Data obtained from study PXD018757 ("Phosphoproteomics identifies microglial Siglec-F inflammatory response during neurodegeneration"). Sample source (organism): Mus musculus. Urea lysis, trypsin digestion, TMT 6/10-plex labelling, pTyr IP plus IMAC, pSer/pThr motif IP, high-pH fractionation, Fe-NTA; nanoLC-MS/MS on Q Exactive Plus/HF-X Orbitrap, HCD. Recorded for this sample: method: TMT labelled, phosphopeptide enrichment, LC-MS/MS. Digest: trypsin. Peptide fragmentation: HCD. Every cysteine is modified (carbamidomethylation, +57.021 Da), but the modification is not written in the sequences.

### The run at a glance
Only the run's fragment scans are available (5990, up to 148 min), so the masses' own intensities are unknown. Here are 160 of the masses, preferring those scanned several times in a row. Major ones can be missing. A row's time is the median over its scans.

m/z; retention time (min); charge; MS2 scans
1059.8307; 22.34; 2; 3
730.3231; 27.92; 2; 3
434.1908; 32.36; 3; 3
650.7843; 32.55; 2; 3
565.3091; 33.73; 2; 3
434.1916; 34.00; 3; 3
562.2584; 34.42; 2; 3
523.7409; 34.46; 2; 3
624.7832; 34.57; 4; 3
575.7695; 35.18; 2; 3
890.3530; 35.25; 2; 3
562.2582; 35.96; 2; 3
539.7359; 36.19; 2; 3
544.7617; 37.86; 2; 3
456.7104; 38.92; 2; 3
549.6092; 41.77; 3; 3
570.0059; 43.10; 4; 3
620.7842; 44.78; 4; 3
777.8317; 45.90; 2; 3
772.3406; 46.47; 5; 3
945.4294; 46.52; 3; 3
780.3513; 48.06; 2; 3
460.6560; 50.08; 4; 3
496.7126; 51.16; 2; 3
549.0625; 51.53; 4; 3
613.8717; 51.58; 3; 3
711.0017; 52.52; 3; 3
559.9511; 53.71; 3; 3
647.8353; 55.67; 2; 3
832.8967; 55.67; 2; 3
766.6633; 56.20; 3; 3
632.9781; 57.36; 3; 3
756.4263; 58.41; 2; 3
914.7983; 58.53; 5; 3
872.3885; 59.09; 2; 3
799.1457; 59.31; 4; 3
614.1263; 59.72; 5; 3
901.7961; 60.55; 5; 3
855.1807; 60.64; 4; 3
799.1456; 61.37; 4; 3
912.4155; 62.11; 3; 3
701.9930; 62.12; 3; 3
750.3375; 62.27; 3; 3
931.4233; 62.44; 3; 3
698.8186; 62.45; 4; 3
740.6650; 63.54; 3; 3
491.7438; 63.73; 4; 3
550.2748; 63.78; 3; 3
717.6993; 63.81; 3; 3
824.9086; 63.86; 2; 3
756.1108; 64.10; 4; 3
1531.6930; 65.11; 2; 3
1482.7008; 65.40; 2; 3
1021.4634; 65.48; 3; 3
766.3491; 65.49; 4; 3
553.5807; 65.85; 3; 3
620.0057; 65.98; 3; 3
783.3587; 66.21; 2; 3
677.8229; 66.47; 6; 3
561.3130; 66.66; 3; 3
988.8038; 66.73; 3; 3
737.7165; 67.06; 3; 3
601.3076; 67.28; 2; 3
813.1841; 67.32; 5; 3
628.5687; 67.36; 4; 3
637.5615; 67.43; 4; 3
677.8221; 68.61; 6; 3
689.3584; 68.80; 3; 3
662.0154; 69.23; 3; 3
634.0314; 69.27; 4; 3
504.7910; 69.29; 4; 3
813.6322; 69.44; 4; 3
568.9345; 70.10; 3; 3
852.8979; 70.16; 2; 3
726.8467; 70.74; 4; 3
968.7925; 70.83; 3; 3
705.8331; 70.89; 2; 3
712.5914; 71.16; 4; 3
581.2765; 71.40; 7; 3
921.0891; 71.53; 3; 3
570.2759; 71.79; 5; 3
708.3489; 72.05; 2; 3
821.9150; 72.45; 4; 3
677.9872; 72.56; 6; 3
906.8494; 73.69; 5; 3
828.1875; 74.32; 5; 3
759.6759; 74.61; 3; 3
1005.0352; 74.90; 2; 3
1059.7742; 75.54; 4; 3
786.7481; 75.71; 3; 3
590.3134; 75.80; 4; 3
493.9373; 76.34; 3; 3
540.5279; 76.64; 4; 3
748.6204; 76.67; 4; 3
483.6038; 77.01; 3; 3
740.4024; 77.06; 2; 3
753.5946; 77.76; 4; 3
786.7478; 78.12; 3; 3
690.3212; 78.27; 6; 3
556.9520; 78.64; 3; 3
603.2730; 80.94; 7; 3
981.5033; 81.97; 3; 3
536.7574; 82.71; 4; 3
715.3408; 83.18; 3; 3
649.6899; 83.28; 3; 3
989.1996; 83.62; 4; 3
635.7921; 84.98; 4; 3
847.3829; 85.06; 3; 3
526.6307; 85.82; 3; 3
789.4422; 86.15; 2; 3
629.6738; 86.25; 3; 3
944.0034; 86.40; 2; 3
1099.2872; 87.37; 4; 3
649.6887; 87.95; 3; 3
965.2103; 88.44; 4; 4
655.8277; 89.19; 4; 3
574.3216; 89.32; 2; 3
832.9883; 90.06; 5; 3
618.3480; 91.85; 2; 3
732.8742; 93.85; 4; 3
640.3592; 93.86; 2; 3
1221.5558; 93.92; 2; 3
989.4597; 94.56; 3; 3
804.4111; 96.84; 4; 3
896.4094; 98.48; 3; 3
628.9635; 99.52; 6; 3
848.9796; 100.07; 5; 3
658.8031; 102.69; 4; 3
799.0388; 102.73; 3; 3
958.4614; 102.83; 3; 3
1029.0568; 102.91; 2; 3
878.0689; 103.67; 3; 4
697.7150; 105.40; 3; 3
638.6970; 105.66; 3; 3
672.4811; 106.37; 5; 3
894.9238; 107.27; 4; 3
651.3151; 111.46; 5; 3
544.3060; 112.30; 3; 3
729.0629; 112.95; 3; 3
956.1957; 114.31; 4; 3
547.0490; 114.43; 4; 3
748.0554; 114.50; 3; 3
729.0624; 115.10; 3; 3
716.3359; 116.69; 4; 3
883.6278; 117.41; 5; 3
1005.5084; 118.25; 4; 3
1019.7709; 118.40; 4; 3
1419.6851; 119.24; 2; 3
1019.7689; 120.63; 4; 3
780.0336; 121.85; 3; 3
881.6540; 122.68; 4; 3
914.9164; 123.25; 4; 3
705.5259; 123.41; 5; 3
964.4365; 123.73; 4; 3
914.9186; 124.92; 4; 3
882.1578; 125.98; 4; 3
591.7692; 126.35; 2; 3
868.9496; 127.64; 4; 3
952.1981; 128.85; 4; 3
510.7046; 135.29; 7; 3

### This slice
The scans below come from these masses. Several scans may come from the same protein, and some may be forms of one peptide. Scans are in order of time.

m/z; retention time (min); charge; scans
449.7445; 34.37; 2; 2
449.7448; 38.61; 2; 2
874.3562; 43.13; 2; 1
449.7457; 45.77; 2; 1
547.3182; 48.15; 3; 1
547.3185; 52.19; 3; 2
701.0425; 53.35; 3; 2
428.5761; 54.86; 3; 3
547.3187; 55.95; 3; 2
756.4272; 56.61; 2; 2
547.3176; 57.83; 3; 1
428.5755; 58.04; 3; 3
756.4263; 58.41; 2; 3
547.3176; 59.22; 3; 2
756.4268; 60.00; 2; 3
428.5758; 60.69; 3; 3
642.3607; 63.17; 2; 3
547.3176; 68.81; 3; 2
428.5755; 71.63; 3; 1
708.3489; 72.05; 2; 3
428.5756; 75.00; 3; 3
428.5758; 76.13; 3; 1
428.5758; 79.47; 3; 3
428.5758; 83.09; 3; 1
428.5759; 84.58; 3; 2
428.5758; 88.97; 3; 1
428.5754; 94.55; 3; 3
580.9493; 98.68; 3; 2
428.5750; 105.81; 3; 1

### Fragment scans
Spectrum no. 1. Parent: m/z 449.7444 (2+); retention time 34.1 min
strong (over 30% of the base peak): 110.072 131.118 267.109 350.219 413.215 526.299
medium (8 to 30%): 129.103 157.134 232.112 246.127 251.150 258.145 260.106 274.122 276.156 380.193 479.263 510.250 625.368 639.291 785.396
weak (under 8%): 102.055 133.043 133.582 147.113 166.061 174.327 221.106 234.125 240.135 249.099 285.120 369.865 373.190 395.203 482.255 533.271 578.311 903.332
Likeliest peptide: LCVLHEK
Confidence: near certain, 98%
From: Albumin (ALB, P02769, Bos taurus), a common contaminant
Peak identities:
m/z 147.11: y1
m/z 276.16: y2
m/z 413.22: y3
m/z 526.30: y4
m/z 625.37: y5
m/z 785.40: y6
m/z 274.12: b2
m/z 373.19: b3
m/z 129.10: y1-H2O
m/z 258.15: y2-H2O
m/z 395.20: y3-H2O
m/z 246.13: a2
m/z 232.11: CV-CO internal
m/z 249.10: HE-H2O internal
m/z 251.15: LH internal
m/z 260.11: CV internal
m/z 267.11: HE internal
m/z 350.22: VLH internal
m/z 380.19: LHE internal
m/z 479.26: VLHE internal
m/z 510.25: CVLH internal
m/z 102.06: imm E
m/z 110.07: imm H
m/z 133.04: imm C(cam)

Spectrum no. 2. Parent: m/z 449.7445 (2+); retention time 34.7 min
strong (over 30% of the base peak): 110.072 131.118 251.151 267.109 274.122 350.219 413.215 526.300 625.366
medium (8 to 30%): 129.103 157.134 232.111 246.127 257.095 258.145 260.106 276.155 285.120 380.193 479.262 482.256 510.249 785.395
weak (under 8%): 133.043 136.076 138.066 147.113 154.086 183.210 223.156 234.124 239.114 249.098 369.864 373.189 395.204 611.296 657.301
The same precursor as scan 1. The peaks in common include scan 1's b2, b3, y1, y2, y3, y4, y5 and y6.
Likeliest peptide: LCVLHEK
Confidence: near certain, 98%
From: Albumin (ALB, P02769, Bos taurus), a common contaminant
Peak identities:
m/z 147.11: y1
m/z 276.16: y2
m/z 413.22: y3
m/z 526.30: y4
m/z 625.37: y5
m/z 785.40: y6
m/z 274.12: b2
m/z 373.19: b3
m/z 129.10: y1-H2O
m/z 258.15: y2-H2O
m/z 395.20: y3-H2O
m/z 246.13: a2
m/z 223.16: LH-CO internal
m/z 232.11: CV-CO internal
m/z 239.11: HE-CO internal
m/z 249.10: HE-H2O internal
m/z 251.15: LH internal
m/z 260.11: CV internal
m/z 267.11: HE internal
m/z 350.22: VLH internal
m/z 380.19: LHE internal
m/z 479.26: VLHE internal
m/z 510.25: CVLH internal
m/z 110.07: imm H
m/z 133.04: imm C(cam)

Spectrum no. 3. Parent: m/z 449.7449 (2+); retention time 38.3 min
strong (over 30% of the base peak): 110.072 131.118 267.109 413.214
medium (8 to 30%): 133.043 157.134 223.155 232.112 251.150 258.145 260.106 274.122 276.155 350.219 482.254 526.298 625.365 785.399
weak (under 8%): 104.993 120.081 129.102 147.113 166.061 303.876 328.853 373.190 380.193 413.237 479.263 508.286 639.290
Same precursor as scan 2, but 4 min later. Recurring here: scan 2's b2, b3, y1, y2, y3, y4, y5 and y6.
Likeliest peptide: LCVLHEK
Confidence: near certain, 98%
From: Albumin (ALB, P02769, Bos taurus), a common contaminant
Peak identities:
m/z 147.11: y1
m/z 276.16: y2
m/z 413.21: y3
m/z 526.30: y4
m/z 625.37: y5
m/z 785.40: y6
m/z 274.12: b2
m/z 373.19: b3
m/z 129.10: y1-H2O
m/z 258.15: y2-H2O
m/z 508.29: y4-H2O
m/z 223.16: LH-CO internal
m/z 232.11: CV-CO internal
m/z 251.15: LH internal
m/z 260.11: CV internal
m/z 267.11: HE internal
m/z 350.22: VLH internal
m/z 380.19: LHE internal
m/z 479.26: VLHE internal
m/z 110.07: imm H
m/z 133.04: imm C(cam)

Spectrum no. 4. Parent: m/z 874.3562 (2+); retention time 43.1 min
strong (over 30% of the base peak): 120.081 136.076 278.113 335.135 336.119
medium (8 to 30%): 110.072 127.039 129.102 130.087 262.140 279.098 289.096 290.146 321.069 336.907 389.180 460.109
Likeliest peptide: YNGVFQECCQAEDK
Confidence: toss-up, 60%
Lower-ranked matches: another sequence or form [toss-up, 40%]
From: Albumin (ALB, P02769, Bos taurus), a common contaminant, if the peptide is right
Peak identities:
m/z 262.14: y2
m/z 278.11: b2
m/z 335.14: b3
m/z 129.10: y1-H2O
m/z 130.09: y1-NH3
m/z 289.10: CQ internal
m/z 321.07: CC internal
m/z 120.08: imm F
m/z 136.08: imm Y

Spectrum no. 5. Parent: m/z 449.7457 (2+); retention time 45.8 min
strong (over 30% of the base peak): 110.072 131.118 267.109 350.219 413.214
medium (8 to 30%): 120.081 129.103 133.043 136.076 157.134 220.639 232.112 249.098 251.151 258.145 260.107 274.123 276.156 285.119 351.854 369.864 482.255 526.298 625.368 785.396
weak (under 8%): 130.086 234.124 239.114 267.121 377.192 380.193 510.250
Same precursor as scan 3, but 7 min later. Shared peaks include scan 3's b2, y2, y3, y4, y5 and y6.
Likeliest peptide: LCVLHEK
Confidence: very likely, 95%
From: Albumin (ALB, P02769, Bos taurus), a common contaminant
Peak identities:
m/z 276.16: y2
m/z 413.21: y3
m/z 526.30: y4
m/z 625.37: y5
m/z 785.40: y6
m/z 274.12: b2
m/z 129.10: y1-H2O
m/z 130.09: y1-NH3
m/z 258.15: y2-H2O
m/z 350.22: VLH internal
m/z 380.19: LHE internal
m/z 510.25: CVLH internal
m/z 110.07: imm H
m/z 133.04: imm C(cam)

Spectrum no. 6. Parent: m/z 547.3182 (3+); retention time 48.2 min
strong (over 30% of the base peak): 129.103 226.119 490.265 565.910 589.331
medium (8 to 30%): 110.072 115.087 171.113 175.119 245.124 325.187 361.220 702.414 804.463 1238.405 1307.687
Likeliest peptide: KVPQVSTPTLVEVSR
Confidence: very likely, 90%
From: Albumin (ALB, P02769, Bos taurus), a common contaminant
Peak identities:
m/z 175.12: y1
m/z 361.22: y3
m/z 490.27: y4
m/z 589.33: y5
m/z 702.41: y6
m/z 245.12: y2-NH3
m/z 325.19: VPQ internal

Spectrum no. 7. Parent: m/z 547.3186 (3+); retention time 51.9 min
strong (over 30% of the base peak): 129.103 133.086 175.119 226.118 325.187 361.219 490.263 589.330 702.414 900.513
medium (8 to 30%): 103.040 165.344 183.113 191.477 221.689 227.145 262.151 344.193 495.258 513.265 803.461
Same precursor as scan 6, but 4 min later. Recurring here: scan 6's y1, y3, y4, y5 and y6.
Likeliest peptide: KVPQVSTPTLVEVSR
Confidence: near certain, 99%
From: Albumin (ALB, P02769, Bos taurus), a common contaminant
Peak identities:
m/z 175.12: y1
m/z 262.15: y2
m/z 361.22: y3
m/z 490.26: y4
m/z 589.33: y5
m/z 702.41: y6
m/z 803.46: y7
m/z 900.51: y8
m/z 227.15: b4^2+
m/z 344.19: y3-NH3
m/z 226.12: PQ internal
m/z 325.19: VPQ internal
m/z 513.27: PQVST internal

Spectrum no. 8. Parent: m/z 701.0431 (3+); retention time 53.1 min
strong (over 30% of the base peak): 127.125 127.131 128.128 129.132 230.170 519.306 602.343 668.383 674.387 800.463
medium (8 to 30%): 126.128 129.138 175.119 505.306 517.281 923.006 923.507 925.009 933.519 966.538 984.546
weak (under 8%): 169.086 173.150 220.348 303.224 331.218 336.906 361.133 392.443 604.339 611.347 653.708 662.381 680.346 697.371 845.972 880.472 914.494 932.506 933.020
Likeliest peptide: no reliable match

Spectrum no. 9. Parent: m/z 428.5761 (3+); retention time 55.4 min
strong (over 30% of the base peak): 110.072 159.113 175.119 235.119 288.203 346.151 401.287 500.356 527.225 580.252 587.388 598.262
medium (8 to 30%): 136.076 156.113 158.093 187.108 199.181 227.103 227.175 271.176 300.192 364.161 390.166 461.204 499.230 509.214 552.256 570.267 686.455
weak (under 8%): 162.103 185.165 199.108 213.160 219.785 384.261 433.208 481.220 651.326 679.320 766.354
Likeliest peptide: HPEYAVSVLLR
Confidence: near certain, 99%
From: Albumin (ALB, P02769, Bos taurus), a common contaminant
Peak identities:
m/z 175.12: y1
m/z 288.20: y2
m/z 401.29: y3
m/z 500.36: y4
m/z 587.39: y5
m/z 686.46: y6
m/z 235.12: b2
m/z 364.16: b3
m/z 527.23: b4
m/z 598.26: b5
m/z 158.09: y1-NH3
m/z 271.18: y2-NH3
m/z 384.26: y3-NH3
m/z 346.15: b3-H2O
m/z 509.21: b4-H2O
m/z 580.25: b5-H2O
m/z 679.32: b6-H2O
m/z 766.35: b7-H2O
m/z 499.23: a4
m/z 570.27: a5
m/z 159.11: VS-CO internal
m/z 185.17: VL-CO internal
m/z 187.11: VS internal
m/z 199.11: PE-CO internal
m/z 199.18: LL-CO internal
m/z 213.16: VL internal
m/z 227.10: PE internal
m/z 227.18: LL internal
m/z 300.19: SVL internal
m/z 390.17: PEY internal
m/z 461.20: PEYA internal
m/z 110.07: imm H
m/z 136.08: imm Y

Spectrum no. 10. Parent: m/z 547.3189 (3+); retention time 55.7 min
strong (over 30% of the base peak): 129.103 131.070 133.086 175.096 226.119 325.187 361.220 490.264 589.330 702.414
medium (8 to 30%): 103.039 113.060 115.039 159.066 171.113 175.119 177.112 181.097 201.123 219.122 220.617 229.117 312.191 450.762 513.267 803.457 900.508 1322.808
The same precursor as scan 7, but 4 min later. The peaks in common include that scan's y1, y3, y4, y5, y6, y7 and y8.
Likeliest peptide: KVPQVSTPTLVEVSR
Confidence: near certain, 99%
From: Albumin (ALB, P02769, Bos taurus), a common contaminant
Peak identities:
m/z 175.12: y1
m/z 361.22: y3
m/z 490.26: y4
m/z 589.33: y5
m/z 702.41: y6
m/z 803.46: y7
m/z 900.51: y8
m/z 450.76: y8^2+
m/z 312.19: PTL internal
m/z 325.19: VPQ internal
m/z 513.27: PQVST internal

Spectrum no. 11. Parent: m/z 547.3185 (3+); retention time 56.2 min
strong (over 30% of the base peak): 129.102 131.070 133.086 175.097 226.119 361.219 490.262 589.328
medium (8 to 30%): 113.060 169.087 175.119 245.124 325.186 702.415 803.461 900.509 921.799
Same precursor as scan 7, but 4 min later. The peaks in common include scan 7's y1, y3, y4, y5, y6, y7 and y8.
Likeliest peptide: KVPQVSTPTLVEVSR
Confidence: near certain, 99%
From: Albumin (ALB, P02769, Bos taurus), a common contaminant
Peak identities:
m/z 175.12: y1
m/z 361.22: y3
m/z 490.26: y4
m/z 589.33: y5
m/z 702.42: y6
m/z 803.46: y7
m/z 900.51: y8
m/z 245.12: y2-NH3
m/z 226.12: PQ internal
m/z 325.19: VPQ internal

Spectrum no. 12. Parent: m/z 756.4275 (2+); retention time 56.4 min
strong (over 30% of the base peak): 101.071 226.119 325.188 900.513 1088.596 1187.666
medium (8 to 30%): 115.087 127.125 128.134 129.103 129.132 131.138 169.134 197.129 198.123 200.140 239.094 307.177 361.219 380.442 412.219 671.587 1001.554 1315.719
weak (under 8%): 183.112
Likeliest peptide: VPQVSTPTLVEVSR
Confidence: very likely, 90%
From: Albumin (ALB, P02769, Bos taurus), a common contaminant
Peak identities:
m/z 361.22: y3
m/z 900.51: y8
m/z 1001.55: y9
m/z 1088.60: y10
m/z 1187.67: y11
m/z 1315.72: y12
m/z 197.13: b2
m/z 325.19: b3
m/z 307.18: b3-H2O
m/z 169.13: a2
m/z 198.12: PQ-CO internal
m/z 226.12: PQ internal
m/z 412.22: PQVS internal
m/z 101.07: imm Q

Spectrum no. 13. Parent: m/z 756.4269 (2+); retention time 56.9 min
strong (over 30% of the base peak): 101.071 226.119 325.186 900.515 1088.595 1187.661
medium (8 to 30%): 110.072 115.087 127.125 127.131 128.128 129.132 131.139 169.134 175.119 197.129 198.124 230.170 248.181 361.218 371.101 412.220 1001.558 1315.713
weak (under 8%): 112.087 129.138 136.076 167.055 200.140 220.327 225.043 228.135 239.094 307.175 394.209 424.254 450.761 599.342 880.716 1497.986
Same precursor as scan 12. The peaks in common include scan 12's b2, b3, y3, y8, y9, y10, y11 and y12.
Likeliest peptide: VPQVSTPTLVEVSR
Confidence: near certain, 99%
From: Albumin (ALB, P02769, Bos taurus), a common contaminant
Peak identities:
m/z 175.12: y1
m/z 361.22: y3
m/z 900.52: y8
m/z 450.76: y8^2+
m/z 1001.56: y9
m/z 1088.60: y10
m/z 1187.66: y11
m/z 1315.71: y12
m/z 197.13: b2
m/z 325.19: b3
m/z 424.25: b4
m/z 307.18: b3-H2O
m/z 169.13: a2
m/z 198.12: PQ-CO internal
m/z 200.14: QV-CO internal
m/z 226.12: PQ internal
m/z 228.14: QV internal
m/z 412.22: PQVS internal
m/z 101.07: imm Q
m/z 112.09: imm R-NH3

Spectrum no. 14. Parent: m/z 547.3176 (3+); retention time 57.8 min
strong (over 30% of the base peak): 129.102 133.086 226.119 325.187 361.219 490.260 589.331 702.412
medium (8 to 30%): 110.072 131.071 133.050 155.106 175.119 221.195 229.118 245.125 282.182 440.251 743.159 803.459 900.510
Same precursor as scan 6, but 10 min later. Recurring here: scan 6's y1, y3, y4, y5 and y6.
Likeliest peptide: KVPQVSTPTLVEVSR
Confidence: near certain, 99%
From: Albumin (ALB, P02769, Bos taurus), a common contaminant
Peak identities:
m/z 175.12: y1
m/z 361.22: y3
m/z 490.26: y4
m/z 589.33: y5
m/z 702.41: y6
m/z 803.46: y7
m/z 900.51: y8
m/z 245.13: y2-NH3
m/z 226.12: PQ internal
m/z 229.12: VE internal
m/z 325.19: VPQ internal

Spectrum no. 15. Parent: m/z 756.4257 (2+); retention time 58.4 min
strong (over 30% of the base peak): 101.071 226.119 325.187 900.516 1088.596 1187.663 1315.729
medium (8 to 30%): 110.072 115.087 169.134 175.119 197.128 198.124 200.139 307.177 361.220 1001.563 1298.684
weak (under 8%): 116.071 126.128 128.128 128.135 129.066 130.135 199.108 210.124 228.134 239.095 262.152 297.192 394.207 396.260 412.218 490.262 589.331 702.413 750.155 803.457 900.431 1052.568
The same precursor as scan 13, but 2 min later. Recurring here: that scan's b3, y1, y3, y8, y9, y10, y11 and y12.
Likeliest peptide: VPQVSTPTLVEVSR
Confidence: near certain, 99%
From: Albumin (ALB, P02769, Bos taurus), a common contaminant
Peak identities:
m/z 175.12: y1
m/z 262.15: y2
m/z 361.22: y3
m/z 490.26: y4
m/z 589.33: y5
m/z 702.41: y6
m/z 803.46: y7
m/z 900.52: y8
m/z 1001.56: y9
m/z 1088.60: y10
m/z 1187.66: y11
m/z 1315.73: y12
m/z 197.13: b2
m/z 325.19: b3
m/z 307.18: b3-H2O
m/z 169.13: a2
m/z 297.19: a3
m/z 198.12: PQ-CO internal
m/z 199.11: TP internal
m/z 200.14: QV-CO internal
m/z 226.12: PQ internal
m/z 228.13: QV internal
m/z 412.22: PQVS internal
m/z 101.07: imm Q

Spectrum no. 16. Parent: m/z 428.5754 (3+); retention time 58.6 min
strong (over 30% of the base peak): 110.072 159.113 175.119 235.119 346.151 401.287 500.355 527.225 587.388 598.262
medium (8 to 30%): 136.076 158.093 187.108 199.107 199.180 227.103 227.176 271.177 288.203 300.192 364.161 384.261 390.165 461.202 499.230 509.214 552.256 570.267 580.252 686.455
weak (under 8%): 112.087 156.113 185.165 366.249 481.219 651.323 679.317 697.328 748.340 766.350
Same precursor as scan 9, but 3 min later. Recurring here: scan 9's b4, b5, y1, y2, y3, y4, y5 and y6.
Likeliest peptide: HPEYAVSVLLR
Confidence: near certain, 99%
From: Albumin (ALB, P02769, Bos taurus), a common contaminant
Peak identities:
m/z 175.12: y1
m/z 288.20: y2
m/z 401.29: y3
m/z 500.36: y4
m/z 587.39: y5
m/z 686.46: y6
m/z 235.12: b2
m/z 364.16: b3
m/z 527.23: b4
m/z 598.26: b5
m/z 697.33: b6
m/z 158.09: y1-NH3
m/z 271.18: y2-NH3
m/z 384.26: y3-NH3
m/z 346.15: b3-H2O
m/z 509.21: b4-H2O
m/z 580.25: b5-H2O
m/z 679.32: b6-H2O
m/z 766.35: b7-H2O
m/z 499.23: a4
m/z 570.27: a5
m/z 159.11: VS-CO internal
m/z 187.11: VS internal
m/z 199.11: PE-CO internal
m/z 199.18: LL-CO internal
m/z 227.10: PE internal
m/z 227.18: LL internal
m/z 300.19: SVL internal
m/z 390.17: PEY internal
m/z 461.20: PEYA internal
m/z 110.07: imm H
m/z 112.09: imm R-NH3
m/z 136.08: imm Y

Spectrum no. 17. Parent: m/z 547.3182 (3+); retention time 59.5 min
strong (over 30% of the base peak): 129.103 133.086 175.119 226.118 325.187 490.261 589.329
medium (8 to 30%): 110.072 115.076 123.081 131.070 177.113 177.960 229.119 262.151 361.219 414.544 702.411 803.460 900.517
The same precursor as scan 6, but 11 min later. The peaks in common include scan 6's y1, y3, y4, y5 and y6.
Likeliest peptide: KVPQVSTPTLVEVSR
Confidence: near certain, 99%
From: Albumin (ALB, P02769, Bos taurus), a common contaminant
Peak identities:
m/z 175.12: y1
m/z 262.15: y2
m/z 361.22: y3
m/z 490.26: y4
m/z 589.33: y5
m/z 702.41: y6
m/z 803.46: y7
m/z 900.52: y8
m/z 226.12: PQ internal
m/z 229.12: VE internal
m/z 325.19: VPQ internal

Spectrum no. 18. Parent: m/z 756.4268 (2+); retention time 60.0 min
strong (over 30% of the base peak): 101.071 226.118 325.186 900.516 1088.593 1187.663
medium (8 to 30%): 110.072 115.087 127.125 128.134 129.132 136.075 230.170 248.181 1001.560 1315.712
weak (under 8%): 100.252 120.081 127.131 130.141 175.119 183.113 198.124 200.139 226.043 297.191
The same precursor as scan 13, but 3 min later. The peaks in common include scan 13's b3, y1, y8, y9, y10, y11 and y12.
Likeliest peptide: VPQVSTPTLVEVSR
Confidence: very likely, 90%
From: Albumin (ALB, P02769, Bos taurus), a common contaminant
Peak identities:
m/z 175.12: y1
m/z 900.52: y8
m/z 1001.56: y9
m/z 1088.59: y10
m/z 1187.66: y11
m/z 1315.71: y12
m/z 325.19: b3
m/z 297.19: a3
m/z 198.12: PQ-CO internal
m/z 226.12: PQ internal
m/z 101.07: imm Q

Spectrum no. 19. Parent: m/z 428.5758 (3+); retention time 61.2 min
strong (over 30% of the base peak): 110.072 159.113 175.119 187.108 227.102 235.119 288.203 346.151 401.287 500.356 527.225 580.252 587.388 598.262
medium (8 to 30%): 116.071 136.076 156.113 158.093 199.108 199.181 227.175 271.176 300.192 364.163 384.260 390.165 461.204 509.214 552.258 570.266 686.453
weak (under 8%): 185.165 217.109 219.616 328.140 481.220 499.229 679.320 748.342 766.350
The same precursor as scan 9, but 6 min later. Recurring here: that scan's b4, b5, y1, y2, y3, y4, y5 and y6.
Likeliest peptide: HPEYAVSVLLR
Confidence: near certain, 99%
From: Albumin (ALB, P02769, Bos taurus), a common contaminant
Peak identities:
m/z 175.12: y1
m/z 288.20: y2
m/z 401.29: y3
m/z 500.36: y4
m/z 587.39: y5
m/z 686.45: y6
m/z 235.12: b2
m/z 364.16: b3
m/z 527.23: b4
m/z 598.26: b5
m/z 158.09: y1-NH3
m/z 271.18: y2-NH3
m/z 384.26: y3-NH3
m/z 217.11: b2-H2O
m/z 346.15: b3-H2O
m/z 509.21: b4-H2O
m/z 580.25: b5-H2O
m/z 679.32: b6-H2O
m/z 766.35: b7-H2O
m/z 499.23: a4
m/z 570.27: a5
m/z 159.11: VS-CO internal
m/z 187.11: VS internal
m/z 199.11: PE-CO internal
m/z 199.18: LL-CO internal
m/z 227.10: PE internal
m/z 227.18: LL internal
m/z 300.19: SVL internal
m/z 390.17: PEY internal
m/z 461.20: PEYA internal
m/z 110.07: imm H
m/z 136.08: imm Y

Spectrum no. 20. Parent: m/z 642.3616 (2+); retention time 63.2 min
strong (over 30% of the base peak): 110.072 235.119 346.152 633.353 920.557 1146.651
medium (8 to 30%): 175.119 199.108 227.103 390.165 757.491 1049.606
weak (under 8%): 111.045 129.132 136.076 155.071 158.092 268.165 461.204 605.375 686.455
The same neutral mass as scan 9, at another charge, but 8 min later. Recurring here: that scan's b2, y1 and y6.
Likeliest peptide: HPEYAVSVLLR
Confidence: very likely, 95%
From: Albumin (ALB, P02769, Bos taurus), a common contaminant
Peak identities:
m/z 175.12: y1
m/z 686.46: y6
m/z 757.49: y7
m/z 920.56: y8
m/z 1049.61: y9
m/z 1146.65: y10
m/z 235.12: b2
m/z 158.09: y1-NH3
m/z 346.15: b3-H2O
m/z 633.35: prec-H2O^2+
m/z 199.11: PE-CO internal
m/z 227.10: PE internal
m/z 390.17: PEY internal
m/z 461.20: PEYA internal
m/z 110.07: imm H
m/z 136.08: imm Y

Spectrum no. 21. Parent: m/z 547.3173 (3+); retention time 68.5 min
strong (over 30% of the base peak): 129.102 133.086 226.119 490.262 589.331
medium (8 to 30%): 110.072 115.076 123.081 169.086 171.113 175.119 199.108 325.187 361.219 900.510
Same precursor as scan 14, but 11 min later. Recurring here: scan 14's y1, y3, y4, y5 and y8.
Likeliest peptide: KVPQVSTPTLVEVSR
Confidence: very likely, 90%
From: Albumin (ALB, P02769, Bos taurus), a common contaminant
Peak identities:
m/z 175.12: y1
m/z 361.22: y3
m/z 490.26: y4
m/z 589.33: y5
m/z 900.51: y8
m/z 325.19: VPQ internal

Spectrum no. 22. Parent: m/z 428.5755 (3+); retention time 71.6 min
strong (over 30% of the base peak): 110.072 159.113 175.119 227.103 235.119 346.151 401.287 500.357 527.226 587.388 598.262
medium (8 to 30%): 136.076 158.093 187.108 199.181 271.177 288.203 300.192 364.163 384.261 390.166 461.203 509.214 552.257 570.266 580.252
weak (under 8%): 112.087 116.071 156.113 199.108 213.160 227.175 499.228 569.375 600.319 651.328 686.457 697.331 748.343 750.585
Same precursor as scan 16, but 13 min later. Shared peaks include that scan's b5, b6, y1, y2, y3, y4, y5 and y6.
Likeliest peptide: HPEYAVSVLLR
Confidence: near certain, 99%
From: Albumin (ALB, P02769, Bos taurus), a common contaminant
Peak identities:
m/z 175.12: y1
m/z 288.20: y2
m/z 401.29: y3
m/z 500.36: y4
m/z 587.39: y5
m/z 686.46: y6
m/z 235.12: b2
m/z 364.16: b3
m/z 527.23: b4
m/z 598.26: b5
m/z 697.33: b6
m/z 158.09: y1-NH3
m/z 271.18: y2-NH3
m/z 384.26: y3-NH3
m/z 569.38: y5-H2O
m/z 346.15: b3-H2O
m/z 509.21: b4-H2O
m/z 580.25: b5-H2O
m/z 499.23: a4
m/z 570.27: a5
m/z 159.11: VS-CO internal
m/z 187.11: VS internal
m/z 199.11: PE-CO internal
m/z 199.18: LL-CO internal
m/z 213.16: VL internal
m/z 227.10: PE internal
m/z 227.18: LL internal
m/z 300.19: SVL internal
m/z 390.17: PEY internal
m/z 461.20: PEYA internal
m/z 110.07: imm H
m/z 112.09: imm R-NH3
m/z 136.08: imm Y

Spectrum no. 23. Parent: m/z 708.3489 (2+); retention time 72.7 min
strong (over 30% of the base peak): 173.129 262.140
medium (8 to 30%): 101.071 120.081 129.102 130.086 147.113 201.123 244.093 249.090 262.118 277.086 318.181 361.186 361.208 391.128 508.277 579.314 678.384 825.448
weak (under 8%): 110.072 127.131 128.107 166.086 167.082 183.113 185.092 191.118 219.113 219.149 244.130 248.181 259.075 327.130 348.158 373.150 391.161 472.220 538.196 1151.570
Likeliest peptide: TVM(+15.99)ENFVAFVDK
Confidence: near certain, 99%
From: Albumin (ALB, P02769, Bos taurus), a common contaminant
Peak identities:
m/z 147.11: y1
m/z 262.14: y2
m/z 361.21: y3
m/z 508.28: y4
m/z 579.31: y5
m/z 678.38: y6
m/z 825.45: y7
m/z 201.12: b2
m/z 348.16: b3
m/z 129.10: y1-H2O
m/z 130.09: y1-NH3
m/z 244.13: y2-H2O
m/z 1151.57: y10-CH4SO
m/z 183.11: b2-H2O
m/z 173.13: a2
m/z 191.12: AF-CO internal
m/z 219.11: AF internal
m/z 244.09: EN internal
m/z 249.09: M(+15.99)E-CO internal
m/z 259.08: M(+15.99)E-H2O internal
m/z 262.12: NF internal
m/z 277.09: M(+15.99)E internal
m/z 318.18: FVA internal
m/z 361.19: NFV internal
m/z 373.15: ENF-H2O internal
m/z 391.13: M(+15.99)EN internal
m/z 391.16: ENF internal
m/z 538.20: M(+15.99)ENF internal
m/z 120.08: imm F

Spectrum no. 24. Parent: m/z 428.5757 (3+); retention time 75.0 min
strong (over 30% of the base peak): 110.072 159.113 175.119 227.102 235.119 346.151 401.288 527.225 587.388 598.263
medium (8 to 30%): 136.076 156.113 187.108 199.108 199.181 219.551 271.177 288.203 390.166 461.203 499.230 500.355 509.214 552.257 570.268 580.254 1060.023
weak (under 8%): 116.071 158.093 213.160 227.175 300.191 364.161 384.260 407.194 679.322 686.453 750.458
Same precursor as scan 19, but 14 min later. Shared peaks include that scan's b4, b5, y1, y2, y3, y4, y5 and y6.
Likeliest peptide: HPEYAVSVLLR
Confidence: near certain, 99%
From: Albumin (ALB, P02769, Bos taurus), a common contaminant
Peak identities:
m/z 175.12: y1
m/z 288.20: y2
m/z 401.29: y3
m/z 500.36: y4
m/z 587.39: y5
m/z 686.45: y6
m/z 235.12: b2
m/z 364.16: b3
m/z 527.23: b4
m/z 598.26: b5
m/z 158.09: y1-NH3
m/z 271.18: y2-NH3
m/z 384.26: y3-NH3
m/z 346.15: b3-H2O
m/z 509.21: b4-H2O
m/z 580.25: b5-H2O
m/z 679.32: b6-H2O
m/z 499.23: a4
m/z 570.27: a5
m/z 159.11: VS-CO internal
m/z 187.11: VS internal
m/z 199.11: PE-CO internal
m/z 199.18: LL-CO internal
m/z 213.16: VL internal
m/z 227.10: PE internal
m/z 227.18: LL internal
m/z 300.19: SVL internal
m/z 390.17: PEY internal
m/z 461.20: PEYA internal
m/z 110.07: imm H
m/z 136.08: imm Y

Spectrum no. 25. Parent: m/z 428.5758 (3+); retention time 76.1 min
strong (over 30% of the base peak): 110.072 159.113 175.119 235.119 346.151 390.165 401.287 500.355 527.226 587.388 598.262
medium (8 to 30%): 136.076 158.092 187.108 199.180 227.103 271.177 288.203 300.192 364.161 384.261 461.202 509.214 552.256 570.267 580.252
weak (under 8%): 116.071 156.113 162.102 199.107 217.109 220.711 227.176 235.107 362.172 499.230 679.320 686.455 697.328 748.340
The same precursor as scan 19, but 15 min later. Shared peaks include scan 19's b4, b5, y1, y2, y3, y4, y5 and y6.
Likeliest peptide: HPEYAVSVLLR
Confidence: near certain, 99%
From: Albumin (ALB, P02769, Bos taurus), a common contaminant
Peak identities:
m/z 175.12: y1
m/z 288.20: y2
m/z 401.29: y3
m/z 500.36: y4
m/z 587.39: y5
m/z 686.46: y6
m/z 235.12: b2
m/z 364.16: b3
m/z 527.23: b4
m/z 598.26: b5
m/z 697.33: b6
m/z 158.09: y1-NH3
m/z 271.18: y2-NH3
m/z 384.26: y3-NH3
m/z 217.11: b2-H2O
m/z 346.15: b3-H2O
m/z 509.21: b4-H2O
m/z 580.25: b5-H2O
m/z 679.32: b6-H2O
m/z 499.23: a4
m/z 570.27: a5
m/z 159.11: VS-CO internal
m/z 187.11: VS internal
m/z 199.11: PE-CO internal
m/z 199.18: LL-CO internal
m/z 227.10: PE internal
m/z 227.18: LL internal
m/z 235.11: YA internal
m/z 300.19: SVL internal
m/z 390.17: PEY internal
m/z 461.20: PEYA internal
m/z 110.07: imm H
m/z 136.08: imm Y

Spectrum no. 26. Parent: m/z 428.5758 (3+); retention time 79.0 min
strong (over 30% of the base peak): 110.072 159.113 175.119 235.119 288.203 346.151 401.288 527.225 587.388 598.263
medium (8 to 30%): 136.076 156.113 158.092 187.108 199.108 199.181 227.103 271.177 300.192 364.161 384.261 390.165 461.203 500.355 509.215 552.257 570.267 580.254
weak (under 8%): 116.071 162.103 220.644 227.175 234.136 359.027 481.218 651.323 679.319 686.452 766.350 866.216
The same precursor as scan 19, but 18 min later. Recurring here: that scan's b4, b5, y1, y2, y3, y4, y5 and y6.
Likeliest peptide: HPEYAVSVLLR
Confidence: near certain, 99%
From: Albumin (ALB, P02769, Bos taurus), a common contaminant
Peak identities:
m/z 175.12: y1
m/z 288.20: y2
m/z 401.29: y3
m/z 500.36: y4
m/z 587.39: y5
m/z 686.45: y6
m/z 235.12: b2
m/z 364.16: b3
m/z 527.23: b4
m/z 598.26: b5
m/z 158.09: y1-NH3
m/z 271.18: y2-NH3
m/z 384.26: y3-NH3
m/z 346.15: b3-H2O
m/z 509.22: b4-H2O
m/z 580.25: b5-H2O
m/z 679.32: b6-H2O
m/z 766.35: b7-H2O
m/z 570.27: a5
m/z 159.11: VS-CO internal
m/z 187.11: VS internal
m/z 199.11: PE-CO internal
m/z 199.18: LL-CO internal
m/z 227.10: PE internal
m/z 227.18: LL internal
m/z 300.19: SVL internal
m/z 390.17: PEY internal
m/z 461.20: PEYA internal
m/z 110.07: imm H
m/z 136.08: imm Y

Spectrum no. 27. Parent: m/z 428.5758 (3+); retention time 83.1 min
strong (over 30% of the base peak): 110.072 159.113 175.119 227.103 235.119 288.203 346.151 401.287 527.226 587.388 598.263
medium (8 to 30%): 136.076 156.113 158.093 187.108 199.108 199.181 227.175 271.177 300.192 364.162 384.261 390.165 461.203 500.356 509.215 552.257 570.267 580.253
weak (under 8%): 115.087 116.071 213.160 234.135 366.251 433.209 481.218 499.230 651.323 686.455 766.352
The same precursor as scan 19, but 22 min later. Shared peaks include scan 19's b4, b5, y1, y2, y3, y4, y5 and y6.
Likeliest peptide: HPEYAVSVLLR
Confidence: near certain, 99%
From: Albumin (ALB, P02769, Bos taurus), a common contaminant
Peak identities:
m/z 175.12: y1
m/z 288.20: y2
m/z 401.29: y3
m/z 500.36: y4
m/z 587.39: y5
m/z 686.46: y6
m/z 235.12: b2
m/z 364.16: b3
m/z 527.23: b4
m/z 598.26: b5
m/z 158.09: y1-NH3
m/z 271.18: y2-NH3
m/z 384.26: y3-NH3
m/z 346.15: b3-H2O
m/z 509.22: b4-H2O
m/z 580.25: b5-H2O
m/z 766.35: b7-H2O
m/z 433.21: b8-H2O^2+
m/z 499.23: a4
m/z 570.27: a5
m/z 159.11: VS-CO internal
m/z 187.11: VS internal
m/z 199.11: PE-CO internal
m/z 199.18: LL-CO internal
m/z 213.16: VL internal
m/z 227.10: PE internal
m/z 227.18: LL internal
m/z 300.19: SVL internal
m/z 390.17: PEY internal
m/z 461.20: PEYA internal
m/z 110.07: imm H
m/z 136.08: imm Y

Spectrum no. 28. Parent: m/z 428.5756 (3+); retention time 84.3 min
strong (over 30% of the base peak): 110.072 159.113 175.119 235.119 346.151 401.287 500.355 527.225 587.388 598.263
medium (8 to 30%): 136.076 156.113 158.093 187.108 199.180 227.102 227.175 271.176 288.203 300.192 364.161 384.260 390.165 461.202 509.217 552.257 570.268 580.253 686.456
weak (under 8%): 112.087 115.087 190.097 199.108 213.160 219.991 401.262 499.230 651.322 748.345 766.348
Same precursor as scan 24, but 9 min later. The peaks in common include scan 24's b4, b5, y1, y2, y3, y4, y5 and y6.
Likeliest peptide: HPEYAVSVLLR
Confidence: near certain, 99%
From: Albumin (ALB, P02769, Bos taurus), a common contaminant
Peak identities:
m/z 175.12: y1
m/z 288.20: y2
m/z 401.29: y3
m/z 500.36: y4
m/z 587.39: y5
m/z 686.46: y6
m/z 235.12: b2
m/z 364.16: b3
m/z 527.23: b4
m/z 598.26: b5
m/z 158.09: y1-NH3
m/z 271.18: y2-NH3
m/z 384.26: y3-NH3
m/z 346.15: b3-H2O
m/z 509.22: b4-H2O
m/z 580.25: b5-H2O
m/z 766.35: b7-H2O
m/z 499.23: a4
m/z 570.27: a5
m/z 159.11: VS-CO internal
m/z 187.11: VS internal
m/z 199.11: PE-CO internal
m/z 199.18: LL-CO internal
m/z 213.16: VL internal
m/z 227.10: PE internal
m/z 227.18: LL internal
m/z 300.19: SVL internal
m/z 390.17: PEY internal
m/z 461.20: PEYA internal
m/z 110.07: imm H
m/z 112.09: imm R-NH3
m/z 136.08: imm Y

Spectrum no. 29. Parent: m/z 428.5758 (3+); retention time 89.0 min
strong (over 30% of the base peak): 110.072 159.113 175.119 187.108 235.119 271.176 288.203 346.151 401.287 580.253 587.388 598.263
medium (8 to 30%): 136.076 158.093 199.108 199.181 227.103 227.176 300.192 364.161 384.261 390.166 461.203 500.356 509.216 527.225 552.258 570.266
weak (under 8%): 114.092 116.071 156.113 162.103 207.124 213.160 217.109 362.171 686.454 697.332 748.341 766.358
The same precursor as scan 19, but 28 min later. The peaks in common include scan 19's b4, b5, y1, y2, y3, y4, y5 and y6.
Likeliest peptide: HPEYAVSVLLR
Confidence: near certain, 99%
From: Albumin (ALB, P02769, Bos taurus), a common contaminant
Peak identities:
m/z 175.12: y1
m/z 288.20: y2
m/z 401.29: y3
m/z 500.36: y4
m/z 587.39: y5
m/z 686.45: y6
m/z 235.12: b2
m/z 364.16: b3
m/z 527.23: b4
m/z 598.26: b5
m/z 697.33: b6
m/z 158.09: y1-NH3
m/z 271.18: y2-NH3
m/z 384.26: y3-NH3
m/z 217.11: b2-H2O
m/z 346.15: b3-H2O
m/z 509.22: b4-H2O
m/z 580.25: b5-H2O
m/z 766.36: b7-H2O
m/z 207.12: a2
m/z 570.27: a5
m/z 159.11: VS-CO internal
m/z 187.11: VS internal
m/z 199.11: PE-CO internal
m/z 199.18: LL-CO internal
m/z 213.16: VL internal
m/z 227.10: PE internal
m/z 227.18: LL internal
m/z 300.19: SVL internal
m/z 390.17: PEY internal
m/z 461.20: PEYA internal
m/z 110.07: imm H
m/z 136.08: imm Y

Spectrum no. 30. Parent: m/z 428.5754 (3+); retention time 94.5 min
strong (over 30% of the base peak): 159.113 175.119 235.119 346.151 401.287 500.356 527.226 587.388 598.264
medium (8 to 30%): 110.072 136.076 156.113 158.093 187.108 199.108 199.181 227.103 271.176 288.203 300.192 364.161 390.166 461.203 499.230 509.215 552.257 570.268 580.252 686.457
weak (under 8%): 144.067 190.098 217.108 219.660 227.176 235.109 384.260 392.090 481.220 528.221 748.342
The same precursor as scan 16, but 36 min later. Shared peaks include scan 16's b4, b5, y1, y2, y3, y4, y5 and y6.
Likeliest peptide: HPEYAVSVLLR
Confidence: near certain, 99%
From: Albumin (ALB, P02769, Bos taurus), a common contaminant
Peak identities:
m/z 175.12: y1
m/z 288.20: y2
m/z 401.29: y3
m/z 500.36: y4
m/z 587.39: y5
m/z 686.46: y6
m/z 235.12: b2
m/z 364.16: b3
m/z 527.23: b4
m/z 598.26: b5
m/z 158.09: y1-NH3
m/z 271.18: y2-NH3
m/z 384.26: y3-NH3
m/z 217.11: b2-H2O
m/z 346.15: b3-H2O
m/z 509.22: b4-H2O
m/z 580.25: b5-H2O
m/z 499.23: a4
m/z 570.27: a5
m/z 159.11: VS-CO internal
m/z 187.11: VS internal
m/z 199.11: PE-CO internal
m/z 199.18: LL-CO internal
m/z 227.10: PE internal
m/z 227.18: LL internal
m/z 235.11: YA internal
m/z 300.19: SVL internal
m/z 390.17: PEY internal
m/z 461.20: PEYA internal
m/z 110.07: imm H
m/z 136.08: imm Y

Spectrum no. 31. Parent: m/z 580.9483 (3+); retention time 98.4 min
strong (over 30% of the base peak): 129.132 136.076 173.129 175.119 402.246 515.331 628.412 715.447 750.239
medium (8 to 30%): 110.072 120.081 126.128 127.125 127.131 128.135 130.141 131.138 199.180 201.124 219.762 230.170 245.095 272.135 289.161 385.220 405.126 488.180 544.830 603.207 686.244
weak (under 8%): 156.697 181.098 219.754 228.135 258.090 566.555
Likeliest peptide: M(+15.99)PCTEDYLSLILNR
Confidence: near certain, 99%
From: Albumin (ALB, P02769, Bos taurus), a common contaminant
Peak identities:
m/z 175.12: y1
m/z 289.16: y2
m/z 402.25: y3
m/z 515.33: y4
m/z 628.41: y5
m/z 715.45: y6
m/z 245.10: b2
m/z 405.13: b3
m/z 750.24: b6
m/z 272.14: y2-NH3
m/z 385.22: y3-NH3
m/z 181.10: b2-CH4SO
m/z 686.24: b6-CH4SO
m/z 173.13: LS-CO internal
m/z 201.12: LS internal
m/z 228.14: LN internal
m/z 258.09: PC internal
m/z 488.18: PCTE internal
m/z 603.21: PCTED internal
m/z 136.08: imm Y

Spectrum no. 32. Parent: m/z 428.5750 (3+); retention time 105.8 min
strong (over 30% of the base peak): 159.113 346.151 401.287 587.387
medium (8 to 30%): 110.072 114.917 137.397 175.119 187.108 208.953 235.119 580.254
Same precursor as scan 16, but 47 min later. Recurring here: scan 16's b2, y1, y3 and y5.
Likeliest peptide: HPEYAVSVLLR
Confidence: very likely, 85%
Lower-ranked matches: another sequence or form [long shot, 15%]
From: Albumin (ALB, P02769, Bos taurus), a common contaminant
Peak identities:
m/z 175.12: y1
m/z 401.29: y3
m/z 587.39: y5
m/z 235.12: b2
m/z 346.15: b3-H2O
m/z 580.25: b5-H2O
m/z 159.11: VS-CO internal
m/z 187.11: VS internal
m/z 110.07: imm H

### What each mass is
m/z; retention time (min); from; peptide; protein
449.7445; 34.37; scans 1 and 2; LCVLHEK; ALB of Bos taurus, a contaminant
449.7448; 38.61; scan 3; LCVLHEK; ALB of Bos taurus, a contaminant
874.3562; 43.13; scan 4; YNGVFQECCQAEDK (uncertain); ALB of Bos taurus, a contaminant, if the peptide is right
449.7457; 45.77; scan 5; LCVLHEK; ALB of Bos taurus, a contaminant
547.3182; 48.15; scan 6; KVPQVSTPTLVEVSR; ALB of Bos taurus, a contaminant
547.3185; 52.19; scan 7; KVPQVSTPTLVEVSR; ALB of Bos taurus, a contaminant
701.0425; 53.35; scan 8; no label; -
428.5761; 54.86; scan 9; HPEYAVSVLLR; ALB of Bos taurus, a contaminant
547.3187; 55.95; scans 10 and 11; KVPQVSTPTLVEVSR; ALB of Bos taurus, a contaminant
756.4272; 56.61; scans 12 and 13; VPQVSTPTLVEVSR; ALB of Bos taurus, a contaminant
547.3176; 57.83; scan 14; KVPQVSTPTLVEVSR; ALB of Bos taurus, a contaminant
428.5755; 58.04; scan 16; HPEYAVSVLLR; ALB of Bos taurus, a contaminant
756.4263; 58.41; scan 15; VPQVSTPTLVEVSR; ALB of Bos taurus, a contaminant
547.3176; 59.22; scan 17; KVPQVSTPTLVEVSR; ALB of Bos taurus, a contaminant
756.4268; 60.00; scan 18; VPQVSTPTLVEVSR; ALB of Bos taurus, a contaminant
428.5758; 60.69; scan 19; HPEYAVSVLLR; ALB of Bos taurus, a contaminant
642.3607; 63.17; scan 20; HPEYAVSVLLR; ALB of Bos taurus, a contaminant
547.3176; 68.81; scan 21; KVPQVSTPTLVEVSR; ALB of Bos taurus, a contaminant
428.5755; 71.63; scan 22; HPEYAVSVLLR; ALB of Bos taurus, a contaminant
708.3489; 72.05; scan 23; TVM(+15.99)ENFVAFVDK; ALB of Bos taurus, a contaminant
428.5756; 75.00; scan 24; HPEYAVSVLLR; ALB of Bos taurus, a contaminant
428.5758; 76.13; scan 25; HPEYAVSVLLR; ALB of Bos taurus, a contaminant
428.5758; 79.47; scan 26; HPEYAVSVLLR; ALB of Bos taurus, a contaminant
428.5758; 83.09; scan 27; HPEYAVSVLLR; ALB of Bos taurus, a contaminant
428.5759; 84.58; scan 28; HPEYAVSVLLR; ALB of Bos taurus, a contaminant
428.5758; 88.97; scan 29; HPEYAVSVLLR; ALB of Bos taurus, a contaminant
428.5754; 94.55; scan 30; HPEYAVSVLLR; ALB of Bos taurus, a contaminant
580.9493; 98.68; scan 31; M(+15.99)PCTEDYLSLILNR; ALB of Bos taurus, a contaminant
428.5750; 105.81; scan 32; HPEYAVSVLLR; ALB of Bos taurus, a contaminant

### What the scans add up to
- Scans 1, 2, 3, 5, 6, 7, 9, 10, 11, 12, 13, 14, 15, 16, 17, 18, 19, 20, 21, 22, 23, 24, 25, 26, 27, 28, 29, 30, 31 and 32: 6 peptides of Albumin (ALB, P02769, Bos taurus), a common contaminant. These scans cover residues 361-371, 437-451, 469-489 and 569-580 of its 607 residues. Scan 4 may belong here too.